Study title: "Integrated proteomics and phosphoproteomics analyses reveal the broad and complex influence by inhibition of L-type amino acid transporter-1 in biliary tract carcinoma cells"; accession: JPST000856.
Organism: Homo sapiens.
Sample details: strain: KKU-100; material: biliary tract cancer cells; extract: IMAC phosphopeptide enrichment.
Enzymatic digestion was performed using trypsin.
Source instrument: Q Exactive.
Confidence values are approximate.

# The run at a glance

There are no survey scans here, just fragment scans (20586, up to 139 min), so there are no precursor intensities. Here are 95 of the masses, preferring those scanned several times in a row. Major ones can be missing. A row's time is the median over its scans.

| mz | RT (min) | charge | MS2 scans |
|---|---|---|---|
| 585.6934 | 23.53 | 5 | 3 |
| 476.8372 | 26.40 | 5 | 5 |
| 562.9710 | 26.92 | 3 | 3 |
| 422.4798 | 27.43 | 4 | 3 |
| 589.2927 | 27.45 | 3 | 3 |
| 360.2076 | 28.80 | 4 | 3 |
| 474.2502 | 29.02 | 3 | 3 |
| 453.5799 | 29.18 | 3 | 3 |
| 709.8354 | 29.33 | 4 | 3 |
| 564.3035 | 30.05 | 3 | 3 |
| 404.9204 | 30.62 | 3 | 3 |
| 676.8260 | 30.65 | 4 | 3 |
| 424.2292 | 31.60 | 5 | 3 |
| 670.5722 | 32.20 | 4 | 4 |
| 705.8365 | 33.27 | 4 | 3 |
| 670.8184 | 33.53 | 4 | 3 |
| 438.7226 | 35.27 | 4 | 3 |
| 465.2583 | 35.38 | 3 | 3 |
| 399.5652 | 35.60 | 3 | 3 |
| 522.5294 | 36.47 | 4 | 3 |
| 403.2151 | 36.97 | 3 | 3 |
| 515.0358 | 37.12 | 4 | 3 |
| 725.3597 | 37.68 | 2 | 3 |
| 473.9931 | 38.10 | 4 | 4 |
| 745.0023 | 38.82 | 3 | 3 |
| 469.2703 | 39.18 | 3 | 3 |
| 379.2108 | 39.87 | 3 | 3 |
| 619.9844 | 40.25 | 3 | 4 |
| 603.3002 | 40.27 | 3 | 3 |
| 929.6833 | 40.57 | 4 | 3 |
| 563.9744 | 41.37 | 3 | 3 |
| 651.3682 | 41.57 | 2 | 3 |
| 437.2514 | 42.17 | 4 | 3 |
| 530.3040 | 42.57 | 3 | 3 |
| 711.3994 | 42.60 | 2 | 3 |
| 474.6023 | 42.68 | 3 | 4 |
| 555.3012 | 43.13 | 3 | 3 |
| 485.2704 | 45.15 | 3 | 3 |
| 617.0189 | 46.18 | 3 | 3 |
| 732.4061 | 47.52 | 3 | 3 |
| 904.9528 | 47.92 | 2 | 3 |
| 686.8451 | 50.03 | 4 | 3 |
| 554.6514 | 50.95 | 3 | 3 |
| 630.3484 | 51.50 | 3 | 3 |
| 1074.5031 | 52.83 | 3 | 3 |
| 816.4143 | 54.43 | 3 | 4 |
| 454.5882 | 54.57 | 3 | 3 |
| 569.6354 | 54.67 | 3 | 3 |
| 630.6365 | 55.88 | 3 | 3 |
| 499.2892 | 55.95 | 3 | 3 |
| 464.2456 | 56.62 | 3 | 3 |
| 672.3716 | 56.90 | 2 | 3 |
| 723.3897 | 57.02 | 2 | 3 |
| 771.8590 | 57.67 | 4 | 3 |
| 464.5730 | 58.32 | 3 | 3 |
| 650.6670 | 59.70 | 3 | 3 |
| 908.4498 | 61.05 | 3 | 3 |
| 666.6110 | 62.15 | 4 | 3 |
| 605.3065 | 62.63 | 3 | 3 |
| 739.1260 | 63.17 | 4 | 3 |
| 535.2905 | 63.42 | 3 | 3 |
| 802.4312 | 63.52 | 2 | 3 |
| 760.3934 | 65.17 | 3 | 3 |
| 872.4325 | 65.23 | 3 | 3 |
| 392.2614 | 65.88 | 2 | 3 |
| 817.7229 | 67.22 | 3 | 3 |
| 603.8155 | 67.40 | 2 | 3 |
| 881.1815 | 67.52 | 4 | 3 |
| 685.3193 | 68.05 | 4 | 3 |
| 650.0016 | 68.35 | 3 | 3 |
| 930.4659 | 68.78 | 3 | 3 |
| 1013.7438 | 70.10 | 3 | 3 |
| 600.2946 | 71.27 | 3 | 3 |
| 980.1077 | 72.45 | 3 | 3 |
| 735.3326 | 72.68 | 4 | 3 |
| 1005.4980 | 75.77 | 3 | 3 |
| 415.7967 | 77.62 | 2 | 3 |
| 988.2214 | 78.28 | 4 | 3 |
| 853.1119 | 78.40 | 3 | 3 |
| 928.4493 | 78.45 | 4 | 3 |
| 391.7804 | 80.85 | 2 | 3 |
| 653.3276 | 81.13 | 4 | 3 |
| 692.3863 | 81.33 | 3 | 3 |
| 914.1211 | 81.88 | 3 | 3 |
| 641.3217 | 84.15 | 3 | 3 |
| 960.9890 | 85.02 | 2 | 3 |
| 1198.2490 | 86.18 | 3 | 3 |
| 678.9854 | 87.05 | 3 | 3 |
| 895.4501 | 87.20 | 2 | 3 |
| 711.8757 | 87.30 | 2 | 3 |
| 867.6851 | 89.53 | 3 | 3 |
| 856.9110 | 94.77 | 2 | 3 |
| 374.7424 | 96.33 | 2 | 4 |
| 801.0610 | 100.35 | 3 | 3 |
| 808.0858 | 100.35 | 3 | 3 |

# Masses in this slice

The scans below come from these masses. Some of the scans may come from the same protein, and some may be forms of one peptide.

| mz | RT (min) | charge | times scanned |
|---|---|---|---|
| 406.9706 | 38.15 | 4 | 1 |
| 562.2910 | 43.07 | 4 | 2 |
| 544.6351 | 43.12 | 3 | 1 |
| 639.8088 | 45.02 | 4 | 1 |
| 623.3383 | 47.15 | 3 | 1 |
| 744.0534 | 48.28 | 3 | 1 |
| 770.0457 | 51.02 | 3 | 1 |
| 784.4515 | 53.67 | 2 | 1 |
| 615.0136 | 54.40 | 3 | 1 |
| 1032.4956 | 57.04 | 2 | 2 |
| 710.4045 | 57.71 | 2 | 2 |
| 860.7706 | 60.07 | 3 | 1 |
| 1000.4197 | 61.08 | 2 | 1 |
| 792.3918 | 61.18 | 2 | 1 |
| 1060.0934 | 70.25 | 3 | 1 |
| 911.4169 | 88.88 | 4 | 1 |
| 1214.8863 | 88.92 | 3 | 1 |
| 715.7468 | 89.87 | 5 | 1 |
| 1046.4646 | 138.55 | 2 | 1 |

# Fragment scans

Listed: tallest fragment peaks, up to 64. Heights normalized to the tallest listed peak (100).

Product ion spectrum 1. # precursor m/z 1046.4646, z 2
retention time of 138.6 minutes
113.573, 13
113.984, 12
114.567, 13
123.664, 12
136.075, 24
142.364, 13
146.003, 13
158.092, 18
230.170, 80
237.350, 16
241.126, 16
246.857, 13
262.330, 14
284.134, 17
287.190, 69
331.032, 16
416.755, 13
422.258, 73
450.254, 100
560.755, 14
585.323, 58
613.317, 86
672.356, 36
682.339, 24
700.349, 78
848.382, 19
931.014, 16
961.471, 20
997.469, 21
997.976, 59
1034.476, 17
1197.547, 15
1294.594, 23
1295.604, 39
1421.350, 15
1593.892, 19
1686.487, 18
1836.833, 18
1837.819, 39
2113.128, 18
Putative peptide: (tmt)-GYYSPYSVS(ph)GSGSTAGSR
Confidence: 20%
Runners-up: (tmt)-GYYSPYSVSGS(ph)GSTAGSR - 20%; (tmt)-GYYSPYSVSGSGSTAGS(ph)R - 20%; (tmt)-GYYSPYSVSGSGS(ph)TAGSR - 15%
The site of the modification is ambiguous.
Annotation (first sequence): {"136.075": "Imm-Y", "158.092": "y1-NH3", "230.170": "intact tag", "287.190": "b1", "422.258": "a2", "450.254": "b2", "585.323": "a3", "613.317": "b3", "672.356": "a4", "682.339": "b4-H2O", "700.349": "b4", "848.382": "y10-H3PO4", "997.469": "precursor-H3PO4++", "1034.476": "y12-H3PO4", "1197.547": "y13-H3PO4", "1294.594": "y14-H3PO4"}

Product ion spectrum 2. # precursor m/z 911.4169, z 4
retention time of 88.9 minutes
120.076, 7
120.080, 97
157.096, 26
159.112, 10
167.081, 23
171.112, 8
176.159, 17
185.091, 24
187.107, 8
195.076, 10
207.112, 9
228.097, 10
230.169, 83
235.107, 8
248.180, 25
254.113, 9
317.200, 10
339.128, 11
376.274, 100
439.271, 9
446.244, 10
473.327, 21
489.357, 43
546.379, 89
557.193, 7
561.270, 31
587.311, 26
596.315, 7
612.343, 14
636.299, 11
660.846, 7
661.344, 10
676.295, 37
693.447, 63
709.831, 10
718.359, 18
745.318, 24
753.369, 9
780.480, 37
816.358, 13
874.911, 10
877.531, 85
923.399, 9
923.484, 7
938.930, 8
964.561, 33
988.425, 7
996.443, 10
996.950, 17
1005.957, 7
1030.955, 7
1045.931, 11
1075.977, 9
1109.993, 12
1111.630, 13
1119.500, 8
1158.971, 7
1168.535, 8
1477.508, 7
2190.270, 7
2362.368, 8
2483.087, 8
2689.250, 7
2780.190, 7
Putative peptide: (tmt)-SEDDS(ph)AK(tmt)FDS(ph)NEEDSASVFSPSFGLK(tmt)
Confidence: 85%
Runners-up: (tmt)-SEDDS(ph)AK(tmt)FDSNEEDS(ph)ASVFSPSFGLK(tmt) - 10%; (tmt)-SEDDS(ph)AK(tmt)FDSNEEDSAS(ph)VFSPSFGLK(tmt) - 5%
The site of the modification is ambiguous.
Annotation (first sequence): {"120.080": "Imm-F", "157.096": "internal SP-CO", "159.112": "internal SV-CO", "167.081": "internal SP-H2O", "171.112": "internal GL", "185.091": "internal SP", "187.107": "internal SV", "207.112": "internal FS-CO", "230.169": "intact tag", "235.107": "internal FS", "317.200": "b1", "376.274": "y1", "439.271": "y6++", "446.244": "b2", "489.357": "y2", "546.379": "y3", "561.270": "b3", "587.311": "b7-H3PO4++", "636.299": "b7++", "660.846": "b8-H3PO4++", "661.344": "b8-H3PO4++ 13C", "676.295": "b4", "693.447": "y4", "709.831": "b8++", "718.359": "b9-H3PO4++", "745.318": "b5-H3PO4", "780.480": "y5", "816.358": "b6-H3PO4", "877.531": "y6", "923.399": "b12-H3PO4++", "964.561": "y7", "1111.630": "y8"}

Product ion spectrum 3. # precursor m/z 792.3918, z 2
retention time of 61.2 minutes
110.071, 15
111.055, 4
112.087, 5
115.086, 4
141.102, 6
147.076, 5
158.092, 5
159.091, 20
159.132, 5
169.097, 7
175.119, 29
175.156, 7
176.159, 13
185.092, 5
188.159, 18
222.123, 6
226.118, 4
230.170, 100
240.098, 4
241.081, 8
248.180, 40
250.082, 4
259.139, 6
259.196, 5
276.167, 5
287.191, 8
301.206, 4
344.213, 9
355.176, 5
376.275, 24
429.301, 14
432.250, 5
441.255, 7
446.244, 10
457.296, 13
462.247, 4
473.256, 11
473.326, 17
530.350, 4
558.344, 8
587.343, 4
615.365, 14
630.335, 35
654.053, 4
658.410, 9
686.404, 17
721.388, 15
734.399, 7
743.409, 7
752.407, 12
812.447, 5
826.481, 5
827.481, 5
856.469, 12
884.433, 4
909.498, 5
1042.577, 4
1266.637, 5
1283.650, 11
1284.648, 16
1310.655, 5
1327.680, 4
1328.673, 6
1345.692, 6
Putative peptide: (tmt)-GGLTGATS(ph)PAWTR
Confidence: 95%
Runners-up: (tmt)-GGLTGAT(ph)SPAWTR - 5%
The site of the modification is ambiguous.
Annotation (first sequence): {"112.087": "Imm-R-NH3", "158.092": "y1-NH3", "159.091": "Imm-W", "175.119": "y1", "230.170": "intact tag", "259.139": "y2-NH3", "259.196": "a1", "276.167": "y2", "287.191": "b1", "344.213": "b2", "355.176": "internal PAW", "429.301": "a3", "457.296": "b3", "462.247": "y3", "530.350": "a4", "558.344": "b4", "615.365": "b5", "630.335": "y5", "658.410": "a6", "686.404": "b6", "743.409": "precursor-H3PO4++", "856.469": "b8-H3PO4"}

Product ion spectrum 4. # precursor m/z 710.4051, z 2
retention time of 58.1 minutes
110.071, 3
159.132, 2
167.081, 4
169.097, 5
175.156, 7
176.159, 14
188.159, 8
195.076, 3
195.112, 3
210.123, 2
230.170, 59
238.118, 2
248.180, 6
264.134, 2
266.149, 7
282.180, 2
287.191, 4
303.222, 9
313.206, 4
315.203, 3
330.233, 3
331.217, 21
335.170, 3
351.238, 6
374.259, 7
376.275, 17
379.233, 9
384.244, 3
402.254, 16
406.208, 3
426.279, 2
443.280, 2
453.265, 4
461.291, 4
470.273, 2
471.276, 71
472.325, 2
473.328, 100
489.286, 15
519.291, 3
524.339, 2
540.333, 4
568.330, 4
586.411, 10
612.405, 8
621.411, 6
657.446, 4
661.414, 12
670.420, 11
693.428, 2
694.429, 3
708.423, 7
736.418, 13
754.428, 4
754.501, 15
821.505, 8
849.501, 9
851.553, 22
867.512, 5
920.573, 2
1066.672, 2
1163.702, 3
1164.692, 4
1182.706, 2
Putative peptide: (tmt)-TAS(ph)PPALPK(tmt)
Confidence: 99%
Annotation: {"169.097": "internal PA", "195.112": "internal PP", "230.170": "intact tag", "266.149": "internal PPA", "282.180": "internal PAL", "303.222": "a1", "331.217": "b1", "374.259": "a2", "376.275": "y1", "379.233": "internal PPAL", "384.244": "b2-H2O", "402.254": "b2", "426.279": "y6++", "471.276": "b3-H3PO4", "473.328": "y2", "568.330": "b4-H3PO4", "586.411": "y3", "657.446": "y4", "661.414": "precursor-H3PO4++", "736.418": "b6-H3PO4", "754.501": "y5", "849.501": "b7-H3PO4", "851.553": "y6", "920.573": "y7-H3PO4"}

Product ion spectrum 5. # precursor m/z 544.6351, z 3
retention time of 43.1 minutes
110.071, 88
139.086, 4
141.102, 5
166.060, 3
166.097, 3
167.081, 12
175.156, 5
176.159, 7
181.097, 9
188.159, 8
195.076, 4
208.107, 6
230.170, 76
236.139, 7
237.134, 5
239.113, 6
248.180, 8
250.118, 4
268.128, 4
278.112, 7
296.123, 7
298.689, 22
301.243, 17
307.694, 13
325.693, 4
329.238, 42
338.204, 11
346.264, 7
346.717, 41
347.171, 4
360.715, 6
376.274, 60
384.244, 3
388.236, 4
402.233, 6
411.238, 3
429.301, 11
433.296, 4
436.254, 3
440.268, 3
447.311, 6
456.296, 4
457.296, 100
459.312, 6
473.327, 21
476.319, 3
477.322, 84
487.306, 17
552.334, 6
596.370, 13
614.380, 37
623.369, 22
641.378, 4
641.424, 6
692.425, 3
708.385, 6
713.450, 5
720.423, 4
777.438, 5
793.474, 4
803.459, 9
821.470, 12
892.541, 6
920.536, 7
Putative peptide: (tmt)-VQPS(ph)PTVHTK(tmt)
Confidence: 80%
Runners-up: (tmt)-VQPSPT(ph)VHTK(tmt) - 15%
The site of the modification is ambiguous.
Annotation (first sequence): {"110.071": "Imm-H", "230.170": "intact tag", "237.134": "internal VH", "239.113": "internal HT", "298.689": "y3-H2O++", "301.243": "a1", "307.694": "y3++", "329.238": "b1", "376.274": "y1", "429.301": "a2", "440.268": "b2-NH3", "457.296": "b2", "459.312": "y2-H2O", "477.322": "y2", "596.370": "y3-H2O", "614.380": "y3", "623.369": "b4-H3PO4", "713.450": "y4", "720.423": "b5-H3PO4", "821.470": "b6-H3PO4", "920.536": "b7-H3PO4"}

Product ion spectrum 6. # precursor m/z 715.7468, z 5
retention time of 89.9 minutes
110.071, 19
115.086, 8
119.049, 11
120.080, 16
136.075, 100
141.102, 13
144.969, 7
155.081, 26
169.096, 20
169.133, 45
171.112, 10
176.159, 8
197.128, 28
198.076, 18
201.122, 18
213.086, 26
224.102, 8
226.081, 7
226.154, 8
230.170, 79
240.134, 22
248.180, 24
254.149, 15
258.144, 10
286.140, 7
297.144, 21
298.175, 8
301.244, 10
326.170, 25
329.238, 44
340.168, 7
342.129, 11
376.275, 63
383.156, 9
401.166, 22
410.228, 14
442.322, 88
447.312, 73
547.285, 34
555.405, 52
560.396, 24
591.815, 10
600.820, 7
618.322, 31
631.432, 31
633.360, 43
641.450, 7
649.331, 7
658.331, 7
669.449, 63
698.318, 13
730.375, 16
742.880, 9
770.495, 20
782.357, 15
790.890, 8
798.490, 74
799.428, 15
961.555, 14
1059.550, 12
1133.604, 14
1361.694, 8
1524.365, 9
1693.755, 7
Putative peptide: (tmt)-VLLNEYN(deam)GIDLPVENPADGT(ph)RS(ph)PSPC(cam)K(tmt)
Confidence: 65%
Runners-up: (tmt)-VLLNEYNGIDLPVENPADGTRS(ph)PS(ph)PC(cam)K(tmt) with an M+1 precursor - 20%
Annotation (first sequence): {"136.075": "Imm-Y", "141.102": "internal PA-CO", "169.096": "internal PA", "169.133": "internal PV-CO", "171.112": "internal GI", "197.128": "internal PV", "230.170": "intact tag", "286.140": "internal N(deam)GI", "301.244": "a1", "326.170": "internal DLP", "329.238": "b1", "376.275": "y1", "401.166": "internal N(deam)GID", "442.322": "b2", "555.405": "b3", "633.360": "y3", "641.450": "a4", "669.449": "b4", "698.318": "y10-H3PO4++", "770.495": "a5", "782.357": "y12-H3PO4++", "798.490": "b5", "799.428": "y5-H2O", "961.555": "b6", "1059.550": "b7-NH3", "1133.604": "b8"}

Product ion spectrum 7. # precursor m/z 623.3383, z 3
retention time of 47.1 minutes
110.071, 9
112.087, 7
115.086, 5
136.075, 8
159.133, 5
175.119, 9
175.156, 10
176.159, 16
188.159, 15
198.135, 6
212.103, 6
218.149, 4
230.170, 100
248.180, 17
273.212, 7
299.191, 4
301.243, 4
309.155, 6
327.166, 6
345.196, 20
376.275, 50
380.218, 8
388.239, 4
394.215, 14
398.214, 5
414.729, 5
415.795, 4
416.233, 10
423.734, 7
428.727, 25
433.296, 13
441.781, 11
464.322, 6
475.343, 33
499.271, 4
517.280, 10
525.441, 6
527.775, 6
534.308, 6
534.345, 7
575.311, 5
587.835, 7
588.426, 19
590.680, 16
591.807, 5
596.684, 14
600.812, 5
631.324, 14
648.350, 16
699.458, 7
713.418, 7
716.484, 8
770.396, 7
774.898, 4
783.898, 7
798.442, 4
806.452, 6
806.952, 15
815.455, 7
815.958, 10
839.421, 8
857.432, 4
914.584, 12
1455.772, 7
Putative peptide: (tmt)-DATNRS(ph)PTQIVK(tmt)
Confidence: 99%
Annotation: {"112.087": "Imm-R-NH3", "230.170": "intact tag", "309.155": "internal PTQ-H2O", "327.166": "internal PTQ", "345.196": "b1", "376.275": "y1", "388.239": "a2", "394.215": "b5++", "416.233": "b2", "428.727": "b6-H3PO4++", "475.343": "y2", "499.271": "b3-H2O", "517.280": "b3", "527.775": "b8-H3PO4++", "588.426": "y3", "590.680": "precursor-H3PO4+++", "591.807": "b9-H3PO4++", "631.324": "b4", "648.350": "b10-H3PO4++", "699.458": "y4-NH3", "713.418": "y11-H3PO4++", "716.484": "y4", "770.396": "b5-NH3", "914.584": "y6"}

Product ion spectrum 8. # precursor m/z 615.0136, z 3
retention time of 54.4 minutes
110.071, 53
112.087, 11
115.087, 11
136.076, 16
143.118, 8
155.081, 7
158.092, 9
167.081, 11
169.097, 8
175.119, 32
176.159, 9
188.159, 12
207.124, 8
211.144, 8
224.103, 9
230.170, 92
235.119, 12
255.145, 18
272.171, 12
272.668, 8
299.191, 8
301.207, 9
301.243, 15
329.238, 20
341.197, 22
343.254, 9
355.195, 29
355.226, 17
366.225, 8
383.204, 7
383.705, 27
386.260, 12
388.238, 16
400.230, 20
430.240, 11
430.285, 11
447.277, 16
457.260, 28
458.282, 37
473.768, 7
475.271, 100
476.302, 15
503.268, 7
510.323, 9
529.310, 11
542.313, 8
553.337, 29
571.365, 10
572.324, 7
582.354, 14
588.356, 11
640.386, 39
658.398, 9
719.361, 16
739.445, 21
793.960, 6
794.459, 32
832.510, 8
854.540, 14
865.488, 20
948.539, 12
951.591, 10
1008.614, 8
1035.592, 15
Putative peptide: (tmt)-VELS(ph)PGPPK(tmt)PAGR
Confidence: 99%
Annotation: {"112.087": "Imm-R-NH3", "158.092": "y1-NH3", "175.119": "y1", "230.170": "intact tag", "301.243": "a1", "329.238": "b1", "383.204": "y4-NH3", "400.230": "y4", "430.285": "a2", "458.282": "b2", "476.302": "y7++", "553.337": "y9++", "571.365": "b3", "582.354": "precursor-H3PO4+++", "640.386": "b4-H3PO4", "794.459": "b6-H3PO4", "854.540": "y6", "951.591": "y7", "1008.614": "y8"}

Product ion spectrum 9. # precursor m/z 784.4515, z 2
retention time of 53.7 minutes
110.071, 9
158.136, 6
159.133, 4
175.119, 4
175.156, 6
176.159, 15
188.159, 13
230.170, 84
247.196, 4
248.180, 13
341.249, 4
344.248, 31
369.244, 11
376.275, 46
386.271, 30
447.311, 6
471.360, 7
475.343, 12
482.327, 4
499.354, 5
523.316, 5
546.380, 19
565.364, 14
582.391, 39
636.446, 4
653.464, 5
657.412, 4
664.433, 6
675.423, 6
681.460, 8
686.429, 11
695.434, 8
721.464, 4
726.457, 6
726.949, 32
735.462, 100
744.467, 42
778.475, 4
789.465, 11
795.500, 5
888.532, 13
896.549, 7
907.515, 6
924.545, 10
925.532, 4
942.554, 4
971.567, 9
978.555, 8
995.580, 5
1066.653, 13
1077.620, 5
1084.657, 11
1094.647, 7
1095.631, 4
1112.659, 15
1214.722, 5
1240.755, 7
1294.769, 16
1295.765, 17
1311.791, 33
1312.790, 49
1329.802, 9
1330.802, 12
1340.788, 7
Putative peptide: (tmt)-RLT(ph)VNEAVK(tmt)
Confidence: 99%
Annotation: {"230.170": "intact tag", "376.275": "y1", "386.271": "b1", "471.360": "a2", "475.343": "y2", "482.327": "b2-NH3", "499.354": "b2", "546.380": "y3", "582.391": "b3-H3PO4", "657.412": "y4-H2O", "675.423": "y4", "681.460": "b4-H3PO4", "735.462": "precursor-H3PO4++", "789.465": "y5", "795.500": "b5-H3PO4", "888.532": "y6", "924.545": "b6-H3PO4", "971.567": "y7-H3PO4", "995.580": "b7-H3PO4", "1084.657": "y8-H3PO4", "1094.647": "b8-H3PO4"}

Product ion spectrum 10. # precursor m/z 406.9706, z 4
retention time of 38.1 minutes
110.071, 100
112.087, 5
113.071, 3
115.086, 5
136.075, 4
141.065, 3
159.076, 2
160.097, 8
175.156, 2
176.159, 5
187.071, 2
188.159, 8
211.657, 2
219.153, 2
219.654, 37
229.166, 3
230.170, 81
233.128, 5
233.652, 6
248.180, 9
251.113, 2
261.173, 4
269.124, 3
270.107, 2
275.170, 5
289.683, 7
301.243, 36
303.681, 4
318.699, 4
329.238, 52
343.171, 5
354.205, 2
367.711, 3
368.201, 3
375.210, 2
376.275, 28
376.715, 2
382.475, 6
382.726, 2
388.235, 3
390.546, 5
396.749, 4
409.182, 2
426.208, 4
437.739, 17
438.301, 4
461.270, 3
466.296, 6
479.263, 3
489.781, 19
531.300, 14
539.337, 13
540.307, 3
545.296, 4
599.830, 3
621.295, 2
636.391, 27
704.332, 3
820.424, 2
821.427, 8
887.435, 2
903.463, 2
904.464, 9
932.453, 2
Putative peptide: (tmt)-VHT(ph)GERPYK(tmt)
Confidence: 99%
Annotation: {"110.071": "Imm-H", "112.087": "Imm-R-NH3", "136.075": "Imm-Y", "159.076": "internal GE-CO", "187.071": "internal GE", "230.170": "intact tag", "233.652": "b2++", "275.170": "b3-H3PO4++", "301.243": "a1", "303.681": "b4-H3PO4++", "318.699": "y3++", "329.238": "b1", "343.171": "internal GER", "368.201": "b5-H3PO4++", "376.275": "y1", "382.475": "precursor-H3PO4++++", "382.726": "precursor-H3PO4++++ 13C", "388.235": "y4-NH3++", "396.749": "y4++", "438.301": "a2", "461.270": "y5++", "466.296": "b2", "489.781": "y6++", "531.300": "y7-H3PO4++", "539.337": "y2", "599.830": "y8-H3PO4++", "636.391": "y3", "704.332": "b4"}

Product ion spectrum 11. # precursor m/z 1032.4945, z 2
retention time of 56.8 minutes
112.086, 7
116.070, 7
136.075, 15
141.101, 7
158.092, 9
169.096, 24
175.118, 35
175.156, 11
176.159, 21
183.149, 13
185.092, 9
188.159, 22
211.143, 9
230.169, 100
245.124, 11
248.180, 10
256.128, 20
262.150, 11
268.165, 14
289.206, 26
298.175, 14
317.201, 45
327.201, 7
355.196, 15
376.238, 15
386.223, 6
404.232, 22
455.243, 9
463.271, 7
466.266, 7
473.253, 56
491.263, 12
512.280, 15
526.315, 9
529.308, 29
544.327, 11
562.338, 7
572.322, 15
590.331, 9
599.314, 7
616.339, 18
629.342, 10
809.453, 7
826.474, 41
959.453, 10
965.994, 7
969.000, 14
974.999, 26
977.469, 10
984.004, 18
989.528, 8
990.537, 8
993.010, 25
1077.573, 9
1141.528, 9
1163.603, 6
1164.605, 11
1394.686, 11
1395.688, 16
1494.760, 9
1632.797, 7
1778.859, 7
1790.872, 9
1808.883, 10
Putative peptide: (tmt)-SSSVGS(ph)SSSYPISPAVSR
Confidence: 50%
Runners-up: (tmt)-SSS(ph)VGSSSSYPISPAVSR - 25%; (tmt)-SSSVGSS(ph)SSYPISPAVSR - 20%
The site of the modification is ambiguous.
Annotation (first sequence): {"112.086": "Imm-R-NH3", "136.075": "Imm-Y", "141.101": "internal PA-CO", "158.092": "y1-NH3", "169.096": "internal PA", "175.118": "y1", "183.149": "internal PI-CO", "185.092": "internal SP", "211.143": "internal PI", "230.169": "intact tag", "245.124": "y2-NH3", "256.128": "internal SPA", "262.150": "y2", "268.165": "internal PAV", "289.206": "a1", "298.175": "internal PIS", "317.201": "b1", "355.196": "internal SPAV", "376.238": "a2", "386.223": "b2-H2O", "404.232": "b2", "463.271": "a3", "466.266": "internal PISPA", "473.253": "b3-H2O", "491.263": "b3", "512.280": "y5-NH3", "529.308": "y5", "562.338": "a4", "572.322": "b4-H2O", "590.331": "b4", "599.314": "y6-NH3", "616.339": "y6", "629.342": "b5-H2O", "809.453": "y8-NH3", "826.474": "y8", "977.469": "b9-H3PO4", "989.528": "y9", "990.537": "y9 13C", "1163.603": "y11"}

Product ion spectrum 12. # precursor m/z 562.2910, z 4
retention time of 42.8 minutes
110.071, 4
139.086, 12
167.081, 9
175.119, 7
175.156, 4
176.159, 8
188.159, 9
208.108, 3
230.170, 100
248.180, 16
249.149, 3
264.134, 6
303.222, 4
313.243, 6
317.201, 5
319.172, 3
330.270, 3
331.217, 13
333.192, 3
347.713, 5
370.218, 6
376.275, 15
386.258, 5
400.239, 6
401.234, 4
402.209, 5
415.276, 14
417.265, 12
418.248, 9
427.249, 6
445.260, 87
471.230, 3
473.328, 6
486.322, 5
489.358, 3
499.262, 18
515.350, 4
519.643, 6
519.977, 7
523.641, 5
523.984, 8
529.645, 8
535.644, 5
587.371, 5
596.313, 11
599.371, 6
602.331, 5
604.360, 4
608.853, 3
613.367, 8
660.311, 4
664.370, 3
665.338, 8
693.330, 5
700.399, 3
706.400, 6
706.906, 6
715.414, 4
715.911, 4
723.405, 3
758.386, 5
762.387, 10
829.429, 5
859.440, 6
Putative peptide: (tmt)-TNPPTQK(tmt)PPS(ph)PPM(ox)SGR
Confidence: 75%
Runners-up: (tmt)-TNPPT(ph)QK(tmt)PPSPPM(ox)SGR - 10%
The site of the modification is ambiguous.
Annotation (first sequence): {"175.119": "y1", "230.170": "intact tag", "303.222": "a1", "319.172": "y3", "331.217": "b1", "402.209": "y4-CH4SO", "417.265": "a2", "427.249": "b2-H2O", "445.260": "b2", "499.262": "y5-CH4SO", "587.371": "internal TQK(tmt)", "596.313": "y6-CH4SO", "604.360": "b7-H2O++", "613.367": "b7++", "660.311": "y6"}

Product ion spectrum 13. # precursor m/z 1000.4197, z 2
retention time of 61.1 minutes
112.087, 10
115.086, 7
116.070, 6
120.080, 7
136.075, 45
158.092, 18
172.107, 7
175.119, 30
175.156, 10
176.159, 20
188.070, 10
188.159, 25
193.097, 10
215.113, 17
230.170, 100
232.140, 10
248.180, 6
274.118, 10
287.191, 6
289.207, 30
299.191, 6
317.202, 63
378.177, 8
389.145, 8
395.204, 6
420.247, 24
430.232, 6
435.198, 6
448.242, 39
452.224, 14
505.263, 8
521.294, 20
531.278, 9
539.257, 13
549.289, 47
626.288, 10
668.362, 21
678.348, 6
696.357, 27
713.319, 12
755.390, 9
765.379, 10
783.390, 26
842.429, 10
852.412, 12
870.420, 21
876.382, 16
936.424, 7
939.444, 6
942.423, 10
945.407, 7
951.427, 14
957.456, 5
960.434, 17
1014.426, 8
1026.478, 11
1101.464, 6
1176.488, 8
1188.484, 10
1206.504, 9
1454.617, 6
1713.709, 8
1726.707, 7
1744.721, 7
Putative peptide: (tmt)-SMTFSSSS(ph)YSSSGYGR
Confidence: 98%
Annotation: {"112.087": "Imm-R-NH3", "120.080": "Imm-F", "136.075": "Imm-Y", "158.092": "y1-NH3", "175.119": "y1", "215.113": "y2-NH3", "230.170": "intact tag", "232.140": "y2", "289.207": "a1", "317.202": "b1", "378.177": "y3-NH3", "395.204": "y3", "420.247": "a2", "430.232": "b2-H2O", "435.198": "y4-NH3", "448.242": "b2", "452.224": "y4", "521.294": "a3", "531.278": "b3-H2O", "539.257": "y5", "549.289": "b3", "626.288": "y6", "668.362": "a4", "678.348": "b4-H2O", "696.357": "b4", "713.319": "y7", "755.390": "a5", "765.379": "b5-H2O", "783.390": "b5", "842.429": "a6", "852.412": "b6-H2O", "870.420": "b6", "876.382": "y8", "939.444": "b7-H2O", "945.407": "y9-H3PO4", "951.427": "precursor-H3PO4++", "957.456": "b7", "1026.478": "b8-H3PO4", "1206.504": "y12-H3PO4", "1454.617": "y14-H3PO4"}

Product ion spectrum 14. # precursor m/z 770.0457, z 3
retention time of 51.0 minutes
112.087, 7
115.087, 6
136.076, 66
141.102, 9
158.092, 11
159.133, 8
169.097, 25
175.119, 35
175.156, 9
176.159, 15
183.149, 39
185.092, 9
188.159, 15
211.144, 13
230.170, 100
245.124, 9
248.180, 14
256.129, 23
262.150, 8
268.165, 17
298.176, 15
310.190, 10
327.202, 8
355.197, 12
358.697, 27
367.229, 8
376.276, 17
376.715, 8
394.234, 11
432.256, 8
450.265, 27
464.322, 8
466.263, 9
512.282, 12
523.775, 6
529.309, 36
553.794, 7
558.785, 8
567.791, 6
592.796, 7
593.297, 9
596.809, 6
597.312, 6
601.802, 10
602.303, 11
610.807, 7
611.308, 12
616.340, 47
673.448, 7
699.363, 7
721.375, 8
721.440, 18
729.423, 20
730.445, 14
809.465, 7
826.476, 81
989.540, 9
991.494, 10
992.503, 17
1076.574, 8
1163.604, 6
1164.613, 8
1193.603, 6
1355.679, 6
Putative peptide: (tmt)-SRSSS(ph)VGSSSSYPISPAVSR with an M+1 precursor
Confidence: 45%
Runners-up: (tmt)-SRSS(ph)SVGSSSSYPISPAVSR with an M+1 precursor - 20%; (tmt)-S(ph)RSSSVGSSSSYPISPAVSR with an M+1 precursor - 20%; (tmt)-SRS(ph)SSVGSSSSYPISPAVSR with an M+1 precursor - 10%
The site of the modification is ambiguous.
Annotation (first sequence): {"112.087": "Imm-R-NH3", "136.076": "Imm-Y", "158.092": "y1-NH3", "175.119": "y1", "230.170": "intact tag", "245.124": "y2-NH3", "256.129": "internal SPA", "262.150": "y2", "268.165": "internal PAV", "298.176": "internal PIS", "355.197": "internal SPAV", "358.697": "b5-H3PO4++", "432.256": "y4", "466.263": "internal PISPA", "512.282": "y5-NH3", "523.775": "b9-H3PO4++", "529.309": "y5", "610.807": "b11-H3PO4++", "611.308": "b11-H3PO4++ 13C", "616.340": "y6", "729.423": "y7", "826.476": "y8", "989.540": "y9", "1076.574": "y10", "1163.604": "y11", "1164.613": "y11 13C"}

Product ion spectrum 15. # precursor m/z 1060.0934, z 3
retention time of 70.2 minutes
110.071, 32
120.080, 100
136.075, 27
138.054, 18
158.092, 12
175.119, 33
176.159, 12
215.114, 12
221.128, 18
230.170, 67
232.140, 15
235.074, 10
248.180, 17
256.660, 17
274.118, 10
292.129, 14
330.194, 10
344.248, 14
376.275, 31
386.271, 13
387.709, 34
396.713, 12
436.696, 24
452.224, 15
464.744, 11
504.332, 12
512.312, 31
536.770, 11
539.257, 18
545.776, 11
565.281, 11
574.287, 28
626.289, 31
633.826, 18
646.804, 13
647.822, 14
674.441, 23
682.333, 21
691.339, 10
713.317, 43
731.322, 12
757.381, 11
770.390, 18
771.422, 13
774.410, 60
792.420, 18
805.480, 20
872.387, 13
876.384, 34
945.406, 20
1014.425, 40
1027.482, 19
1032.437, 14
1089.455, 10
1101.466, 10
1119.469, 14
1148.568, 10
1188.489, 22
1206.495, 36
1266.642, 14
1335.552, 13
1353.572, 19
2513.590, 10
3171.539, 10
Against scan 13, this peptide measures about 1178.43 Da heavier. The peaks in common include that scan's y1, y2, y4, y5, y6, y7 and y8.
Putative peptide: (tmt)-RGS(ph)FDATGSGFSM(ox)TFSSSS(ph)YSSSGYGR
Confidence: 90%
Runners-up: (tmt)-RGS(ph)FDATGSGFSM(ox)TFSSS(ph)SYSSSGYGR - 5%
The site of the modification is ambiguous.
Annotation (first sequence): {"120.080": "Imm-F", "136.075": "Imm-Y", "158.092": "y1-NH3", "175.119": "y1", "215.114": "y2-NH3", "230.170": "intact tag", "232.140": "y2", "235.074": "internal SM(ox)", "256.660": "b3-H3PO4++", "274.118": "internal SGF-H2O", "292.129": "internal SGF", "330.194": "b4-H3PO4++", "386.271": "b1", "387.709": "b5-H3PO4++", "436.696": "b5++", "452.224": "y4", "512.312": "b3-H3PO4", "539.257": "y5", "545.776": "b9-H3PO4++", "574.287": "b10-H3PO4++", "626.289": "y6", "647.822": "b11-H3PO4++", "691.339": "b12-H3PO4++", "713.317": "y7", "731.322": "b12-H2O++", "774.410": "b5-H3PO4", "872.387": "b5", "876.384": "y8", "945.406": "y9-H3PO4", "1032.437": "y10-H3PO4", "1119.469": "y11-H3PO4", "1206.495": "y12-H3PO4", "1353.572": "y13-H3PO4"}

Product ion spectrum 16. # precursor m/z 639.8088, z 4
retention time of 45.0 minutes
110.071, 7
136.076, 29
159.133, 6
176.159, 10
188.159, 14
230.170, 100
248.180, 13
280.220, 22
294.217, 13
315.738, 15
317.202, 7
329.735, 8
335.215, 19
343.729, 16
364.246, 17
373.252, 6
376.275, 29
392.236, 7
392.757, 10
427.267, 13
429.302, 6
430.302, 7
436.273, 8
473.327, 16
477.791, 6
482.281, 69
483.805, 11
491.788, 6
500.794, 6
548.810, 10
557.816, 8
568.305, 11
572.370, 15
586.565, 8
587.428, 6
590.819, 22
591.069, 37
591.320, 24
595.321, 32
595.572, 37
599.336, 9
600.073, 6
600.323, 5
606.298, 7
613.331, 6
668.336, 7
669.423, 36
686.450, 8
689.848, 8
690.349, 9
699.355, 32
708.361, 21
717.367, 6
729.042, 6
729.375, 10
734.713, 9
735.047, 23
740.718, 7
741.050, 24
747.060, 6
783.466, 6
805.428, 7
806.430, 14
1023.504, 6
Putative peptide: (tmt)-K(tmt)AS(ph)GSENEGDY(ph)NPGRK(tmt)
Confidence: 90%
Runners-up: (tmt)-K(tmt)ASGS(ph)ENEGDY(ph)NPGRK(tmt) - 5%
The site of the modification is ambiguous.
Annotation (first sequence): {"136.076": "Imm-Y", "230.170": "intact tag", "294.217": "b1++", "329.735": "b2++", "335.215": "y4-NH3++", "343.729": "y4++", "364.246": "b3-H3PO4++", "376.275": "y1", "392.236": "y5-NH3++", "392.757": "b4-H3PO4++", "436.273": "b5-H3PO4++", "500.794": "b6-H3PO4++", "557.816": "b7-H3PO4++", "572.370": "y3-NH3", "587.428": "b1", "669.423": "y4-NH3", "686.450": "y4", "708.361": "b10-H3PO4++", "783.466": "y5-NH3"}

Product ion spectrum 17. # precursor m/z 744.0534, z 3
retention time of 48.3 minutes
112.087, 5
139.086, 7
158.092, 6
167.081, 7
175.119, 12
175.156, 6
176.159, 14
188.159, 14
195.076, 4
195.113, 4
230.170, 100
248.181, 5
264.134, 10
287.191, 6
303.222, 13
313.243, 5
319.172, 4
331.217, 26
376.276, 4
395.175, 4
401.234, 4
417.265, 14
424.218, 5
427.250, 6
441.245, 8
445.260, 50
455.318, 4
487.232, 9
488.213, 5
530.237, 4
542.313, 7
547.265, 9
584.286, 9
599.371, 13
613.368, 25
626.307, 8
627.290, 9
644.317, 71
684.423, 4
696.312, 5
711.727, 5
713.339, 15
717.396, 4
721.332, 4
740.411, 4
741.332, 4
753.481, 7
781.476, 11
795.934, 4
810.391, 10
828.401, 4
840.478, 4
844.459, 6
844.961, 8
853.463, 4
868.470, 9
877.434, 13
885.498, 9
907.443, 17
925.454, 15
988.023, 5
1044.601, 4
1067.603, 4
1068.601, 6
Putative peptide: (tmt)-TNPPTQK(tmt)PPS(ph)PPMSGR
Confidence: 99%
Annotation: {"112.087": "Imm-R-NH3", "158.092": "y1-NH3", "175.119": "y1", "195.113": "internal PP", "230.170": "intact tag", "303.222": "a1", "319.172": "y3", "331.217": "b1", "417.265": "a2", "424.218": "internal PPTQ", "427.250": "b2-H2O", "445.260": "b2", "455.318": "internal K(tmt)P", "530.237": "y5-NH3", "542.313": "b3", "547.265": "y5", "613.368": "b7++", "626.307": "y6-H2O", "627.290": "y6-NH3", "644.317": "y6", "684.423": "internal PTQK(tmt)", "713.339": "y7-H3PO4", "740.411": "b5", "781.476": "internal PPTQK(tmt)", "795.934": "y13-H3PO4++", "810.391": "y8-H3PO4", "840.478": "a6", "844.459": "y14-H3PO4++", "844.961": "y14-H3PO4++ 13C", "868.470": "b6", "907.443": "y9-H3PO4"}

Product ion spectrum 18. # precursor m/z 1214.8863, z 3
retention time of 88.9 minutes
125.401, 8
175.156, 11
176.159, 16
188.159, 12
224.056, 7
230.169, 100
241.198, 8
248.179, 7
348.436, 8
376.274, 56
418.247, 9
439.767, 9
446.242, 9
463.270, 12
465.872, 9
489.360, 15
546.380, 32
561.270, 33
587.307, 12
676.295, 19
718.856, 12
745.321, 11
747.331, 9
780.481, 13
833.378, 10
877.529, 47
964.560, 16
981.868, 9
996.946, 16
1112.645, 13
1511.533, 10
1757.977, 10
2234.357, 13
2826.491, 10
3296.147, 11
Putative peptide: (tmt)-SEDDS(ph)AK(tmt)FDSNEEDSAS(ph)VFSPSFGLK(tmt)
Confidence: 30%
Runners-up: (tmt)-SEDDS(ph)AK(tmt)FDSNEEDS(ph)ASVFSPSFGLK(tmt) - 25%; (tmt)-SEDDS(ph)AK(tmt)FDS(ph)NEEDSASVFSPSFGLK(tmt) - 25%
The site of the modification is ambiguous.
Annotation (first sequence): {"230.169": "intact tag", "376.274": "y1", "418.247": "a2", "446.242": "b2", "489.360": "y2", "546.380": "y3", "561.270": "b3", "587.307": "b7-H3PO4++", "676.295": "b4", "745.321": "b5-H3PO4", "780.481": "y5", "877.529": "y6", "964.560": "y7"}

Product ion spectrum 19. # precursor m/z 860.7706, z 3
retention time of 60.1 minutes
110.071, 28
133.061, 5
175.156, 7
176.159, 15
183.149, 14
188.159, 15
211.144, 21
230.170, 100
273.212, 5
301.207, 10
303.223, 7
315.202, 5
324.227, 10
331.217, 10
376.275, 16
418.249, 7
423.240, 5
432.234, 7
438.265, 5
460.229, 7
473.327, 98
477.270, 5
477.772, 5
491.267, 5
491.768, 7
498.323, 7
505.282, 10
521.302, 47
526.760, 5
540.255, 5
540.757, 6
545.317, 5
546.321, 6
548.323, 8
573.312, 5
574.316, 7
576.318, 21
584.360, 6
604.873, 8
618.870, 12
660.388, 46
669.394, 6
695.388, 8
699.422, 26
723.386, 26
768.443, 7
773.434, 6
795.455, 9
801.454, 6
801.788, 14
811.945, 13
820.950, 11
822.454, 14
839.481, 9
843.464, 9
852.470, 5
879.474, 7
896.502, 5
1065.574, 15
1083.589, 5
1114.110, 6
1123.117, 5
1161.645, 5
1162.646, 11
Putative peptide: (tmt)-TSSAFVGK(tmt)T(ph)PEAS(ph)PEPK(tmt)
Confidence: 99%
Annotation: {"230.170": "intact tag", "303.223": "a1", "331.217": "b1", "376.275": "y1", "418.249": "b2", "460.229": "y6-H2O++", "473.327": "y2", "505.282": "b3", "548.323": "a4", "576.318": "b4", "584.360": "y3-H2O", "618.870": "b8++", "660.388": "b9-H3PO4++", "695.388": "a5", "699.422": "y4", "723.386": "b5", "768.443": "y5-H3PO4", "773.434": "b11-H3PO4++", "822.454": "b6", "839.481": "y6-H3PO4", "879.474": "b7", "1065.574": "y8-H3PO4"}

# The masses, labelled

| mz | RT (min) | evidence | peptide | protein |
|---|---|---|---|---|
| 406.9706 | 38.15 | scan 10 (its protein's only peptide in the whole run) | (tmt)-VHT(ph)GERPYK(tmt) | ZNF419 (or a close relative) (rests on one peptide) |
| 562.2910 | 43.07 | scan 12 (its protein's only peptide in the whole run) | (tmt)-TNPPTQK(tmt)PPS(ph)PPM(ox)SGR (site uncertain) | ABI1 (rests on one peptide) |
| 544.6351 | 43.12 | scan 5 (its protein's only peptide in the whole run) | (tmt)-VQPS(ph)PTVHTK(tmt) (site uncertain) | BUB1 (rests on one peptide) |
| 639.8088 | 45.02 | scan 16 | (tmt)-K(tmt)AS(ph)GSENEGDY(ph)NPGRK(tmt) (site uncertain) | TOP2B |
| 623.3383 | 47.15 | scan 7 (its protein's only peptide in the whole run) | (tmt)-DATNRS(ph)PTQIVK(tmt) | ARHGAP32 (rests on one peptide) |
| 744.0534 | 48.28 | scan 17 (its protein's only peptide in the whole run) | (tmt)-TNPPTQK(tmt)PPS(ph)PPMSGR | ABI1 (rests on one peptide) |
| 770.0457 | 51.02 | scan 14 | (tmt)-SRSSS(ph)VGSSSSYPISPAVSR with an M+1 precursor (site uncertain) | PLEC |
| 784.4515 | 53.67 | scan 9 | (tmt)-RLT(ph)VNEAVK(tmt) | PLEC |
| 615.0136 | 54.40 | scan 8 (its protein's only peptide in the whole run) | (tmt)-VELS(ph)PGPPK(tmt)PAGR | RPUSD2 (rests on one peptide) |
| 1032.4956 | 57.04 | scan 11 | (tmt)-SSSVGS(ph)SSSYPISPAVSR (site uncertain) | PLEC |
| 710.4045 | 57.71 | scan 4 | (tmt)-TAS(ph)PPALPK(tmt) | PRDM2 |
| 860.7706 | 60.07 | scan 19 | (tmt)-TSSAFVGK(tmt)T(ph)PEAS(ph)PEPK(tmt) | PSMD1 |
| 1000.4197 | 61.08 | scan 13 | (tmt)-SMTFSSSS(ph)YSSSGYGR | PLEC |
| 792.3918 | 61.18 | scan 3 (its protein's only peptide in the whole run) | (tmt)-GGLTGATS(ph)PAWTR (site uncertain) | CBARP (rests on one peptide) |
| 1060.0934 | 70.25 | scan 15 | (tmt)-RGS(ph)FDATGSGFSM(ox)TFSSSS(ph)YSSSGYGR (site uncertain) | PLEC |
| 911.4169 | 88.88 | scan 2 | (tmt)-SEDDS(ph)AK(tmt)FDS(ph)NEEDSASVFSPSFGLK(tmt) (site uncertain) | TOP2B |
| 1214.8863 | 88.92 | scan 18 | (tmt)-SEDDS(ph)AK(tmt)FDSNEEDSAS(ph)VFSPSFGLK(tmt) (only a guess) | TOP2B, if the peptide is right |
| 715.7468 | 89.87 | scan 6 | (tmt)-VLLNEYN(deam)GIDLPVENPADGT(ph)RS(ph)PSPC(cam)K(tmt) (modification uncertain) | PRDM2 |
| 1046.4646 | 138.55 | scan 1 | (tmt)-GYYSPYSVS(ph)GSGSTAGSR (only a guess) | PLEC, if the peptide is right |

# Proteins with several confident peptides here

- Scans 2 and 16: 2 peptides of DNA topoisomerase 2-beta (TOP2B, Q02880). These scans cover residues 1457-1482 and 1548-1563 of its 1626 residues. Scan 18 may belong here too.
- Scans 4 and 6: 2 peptides of PR domain zinc finger protein 2 (PRDM2, Q13029). These scans cover residues 641-649 and 891-917 of its 1718 residues.
- Scans 9, 11, 13, 14 and 15: 5 peptides of Plectin (PLEC, Q15149). These scans cover residues 2884-2892, 4382-4401 and 4640-4666 of its 4684 residues. Scan 1 may belong here too.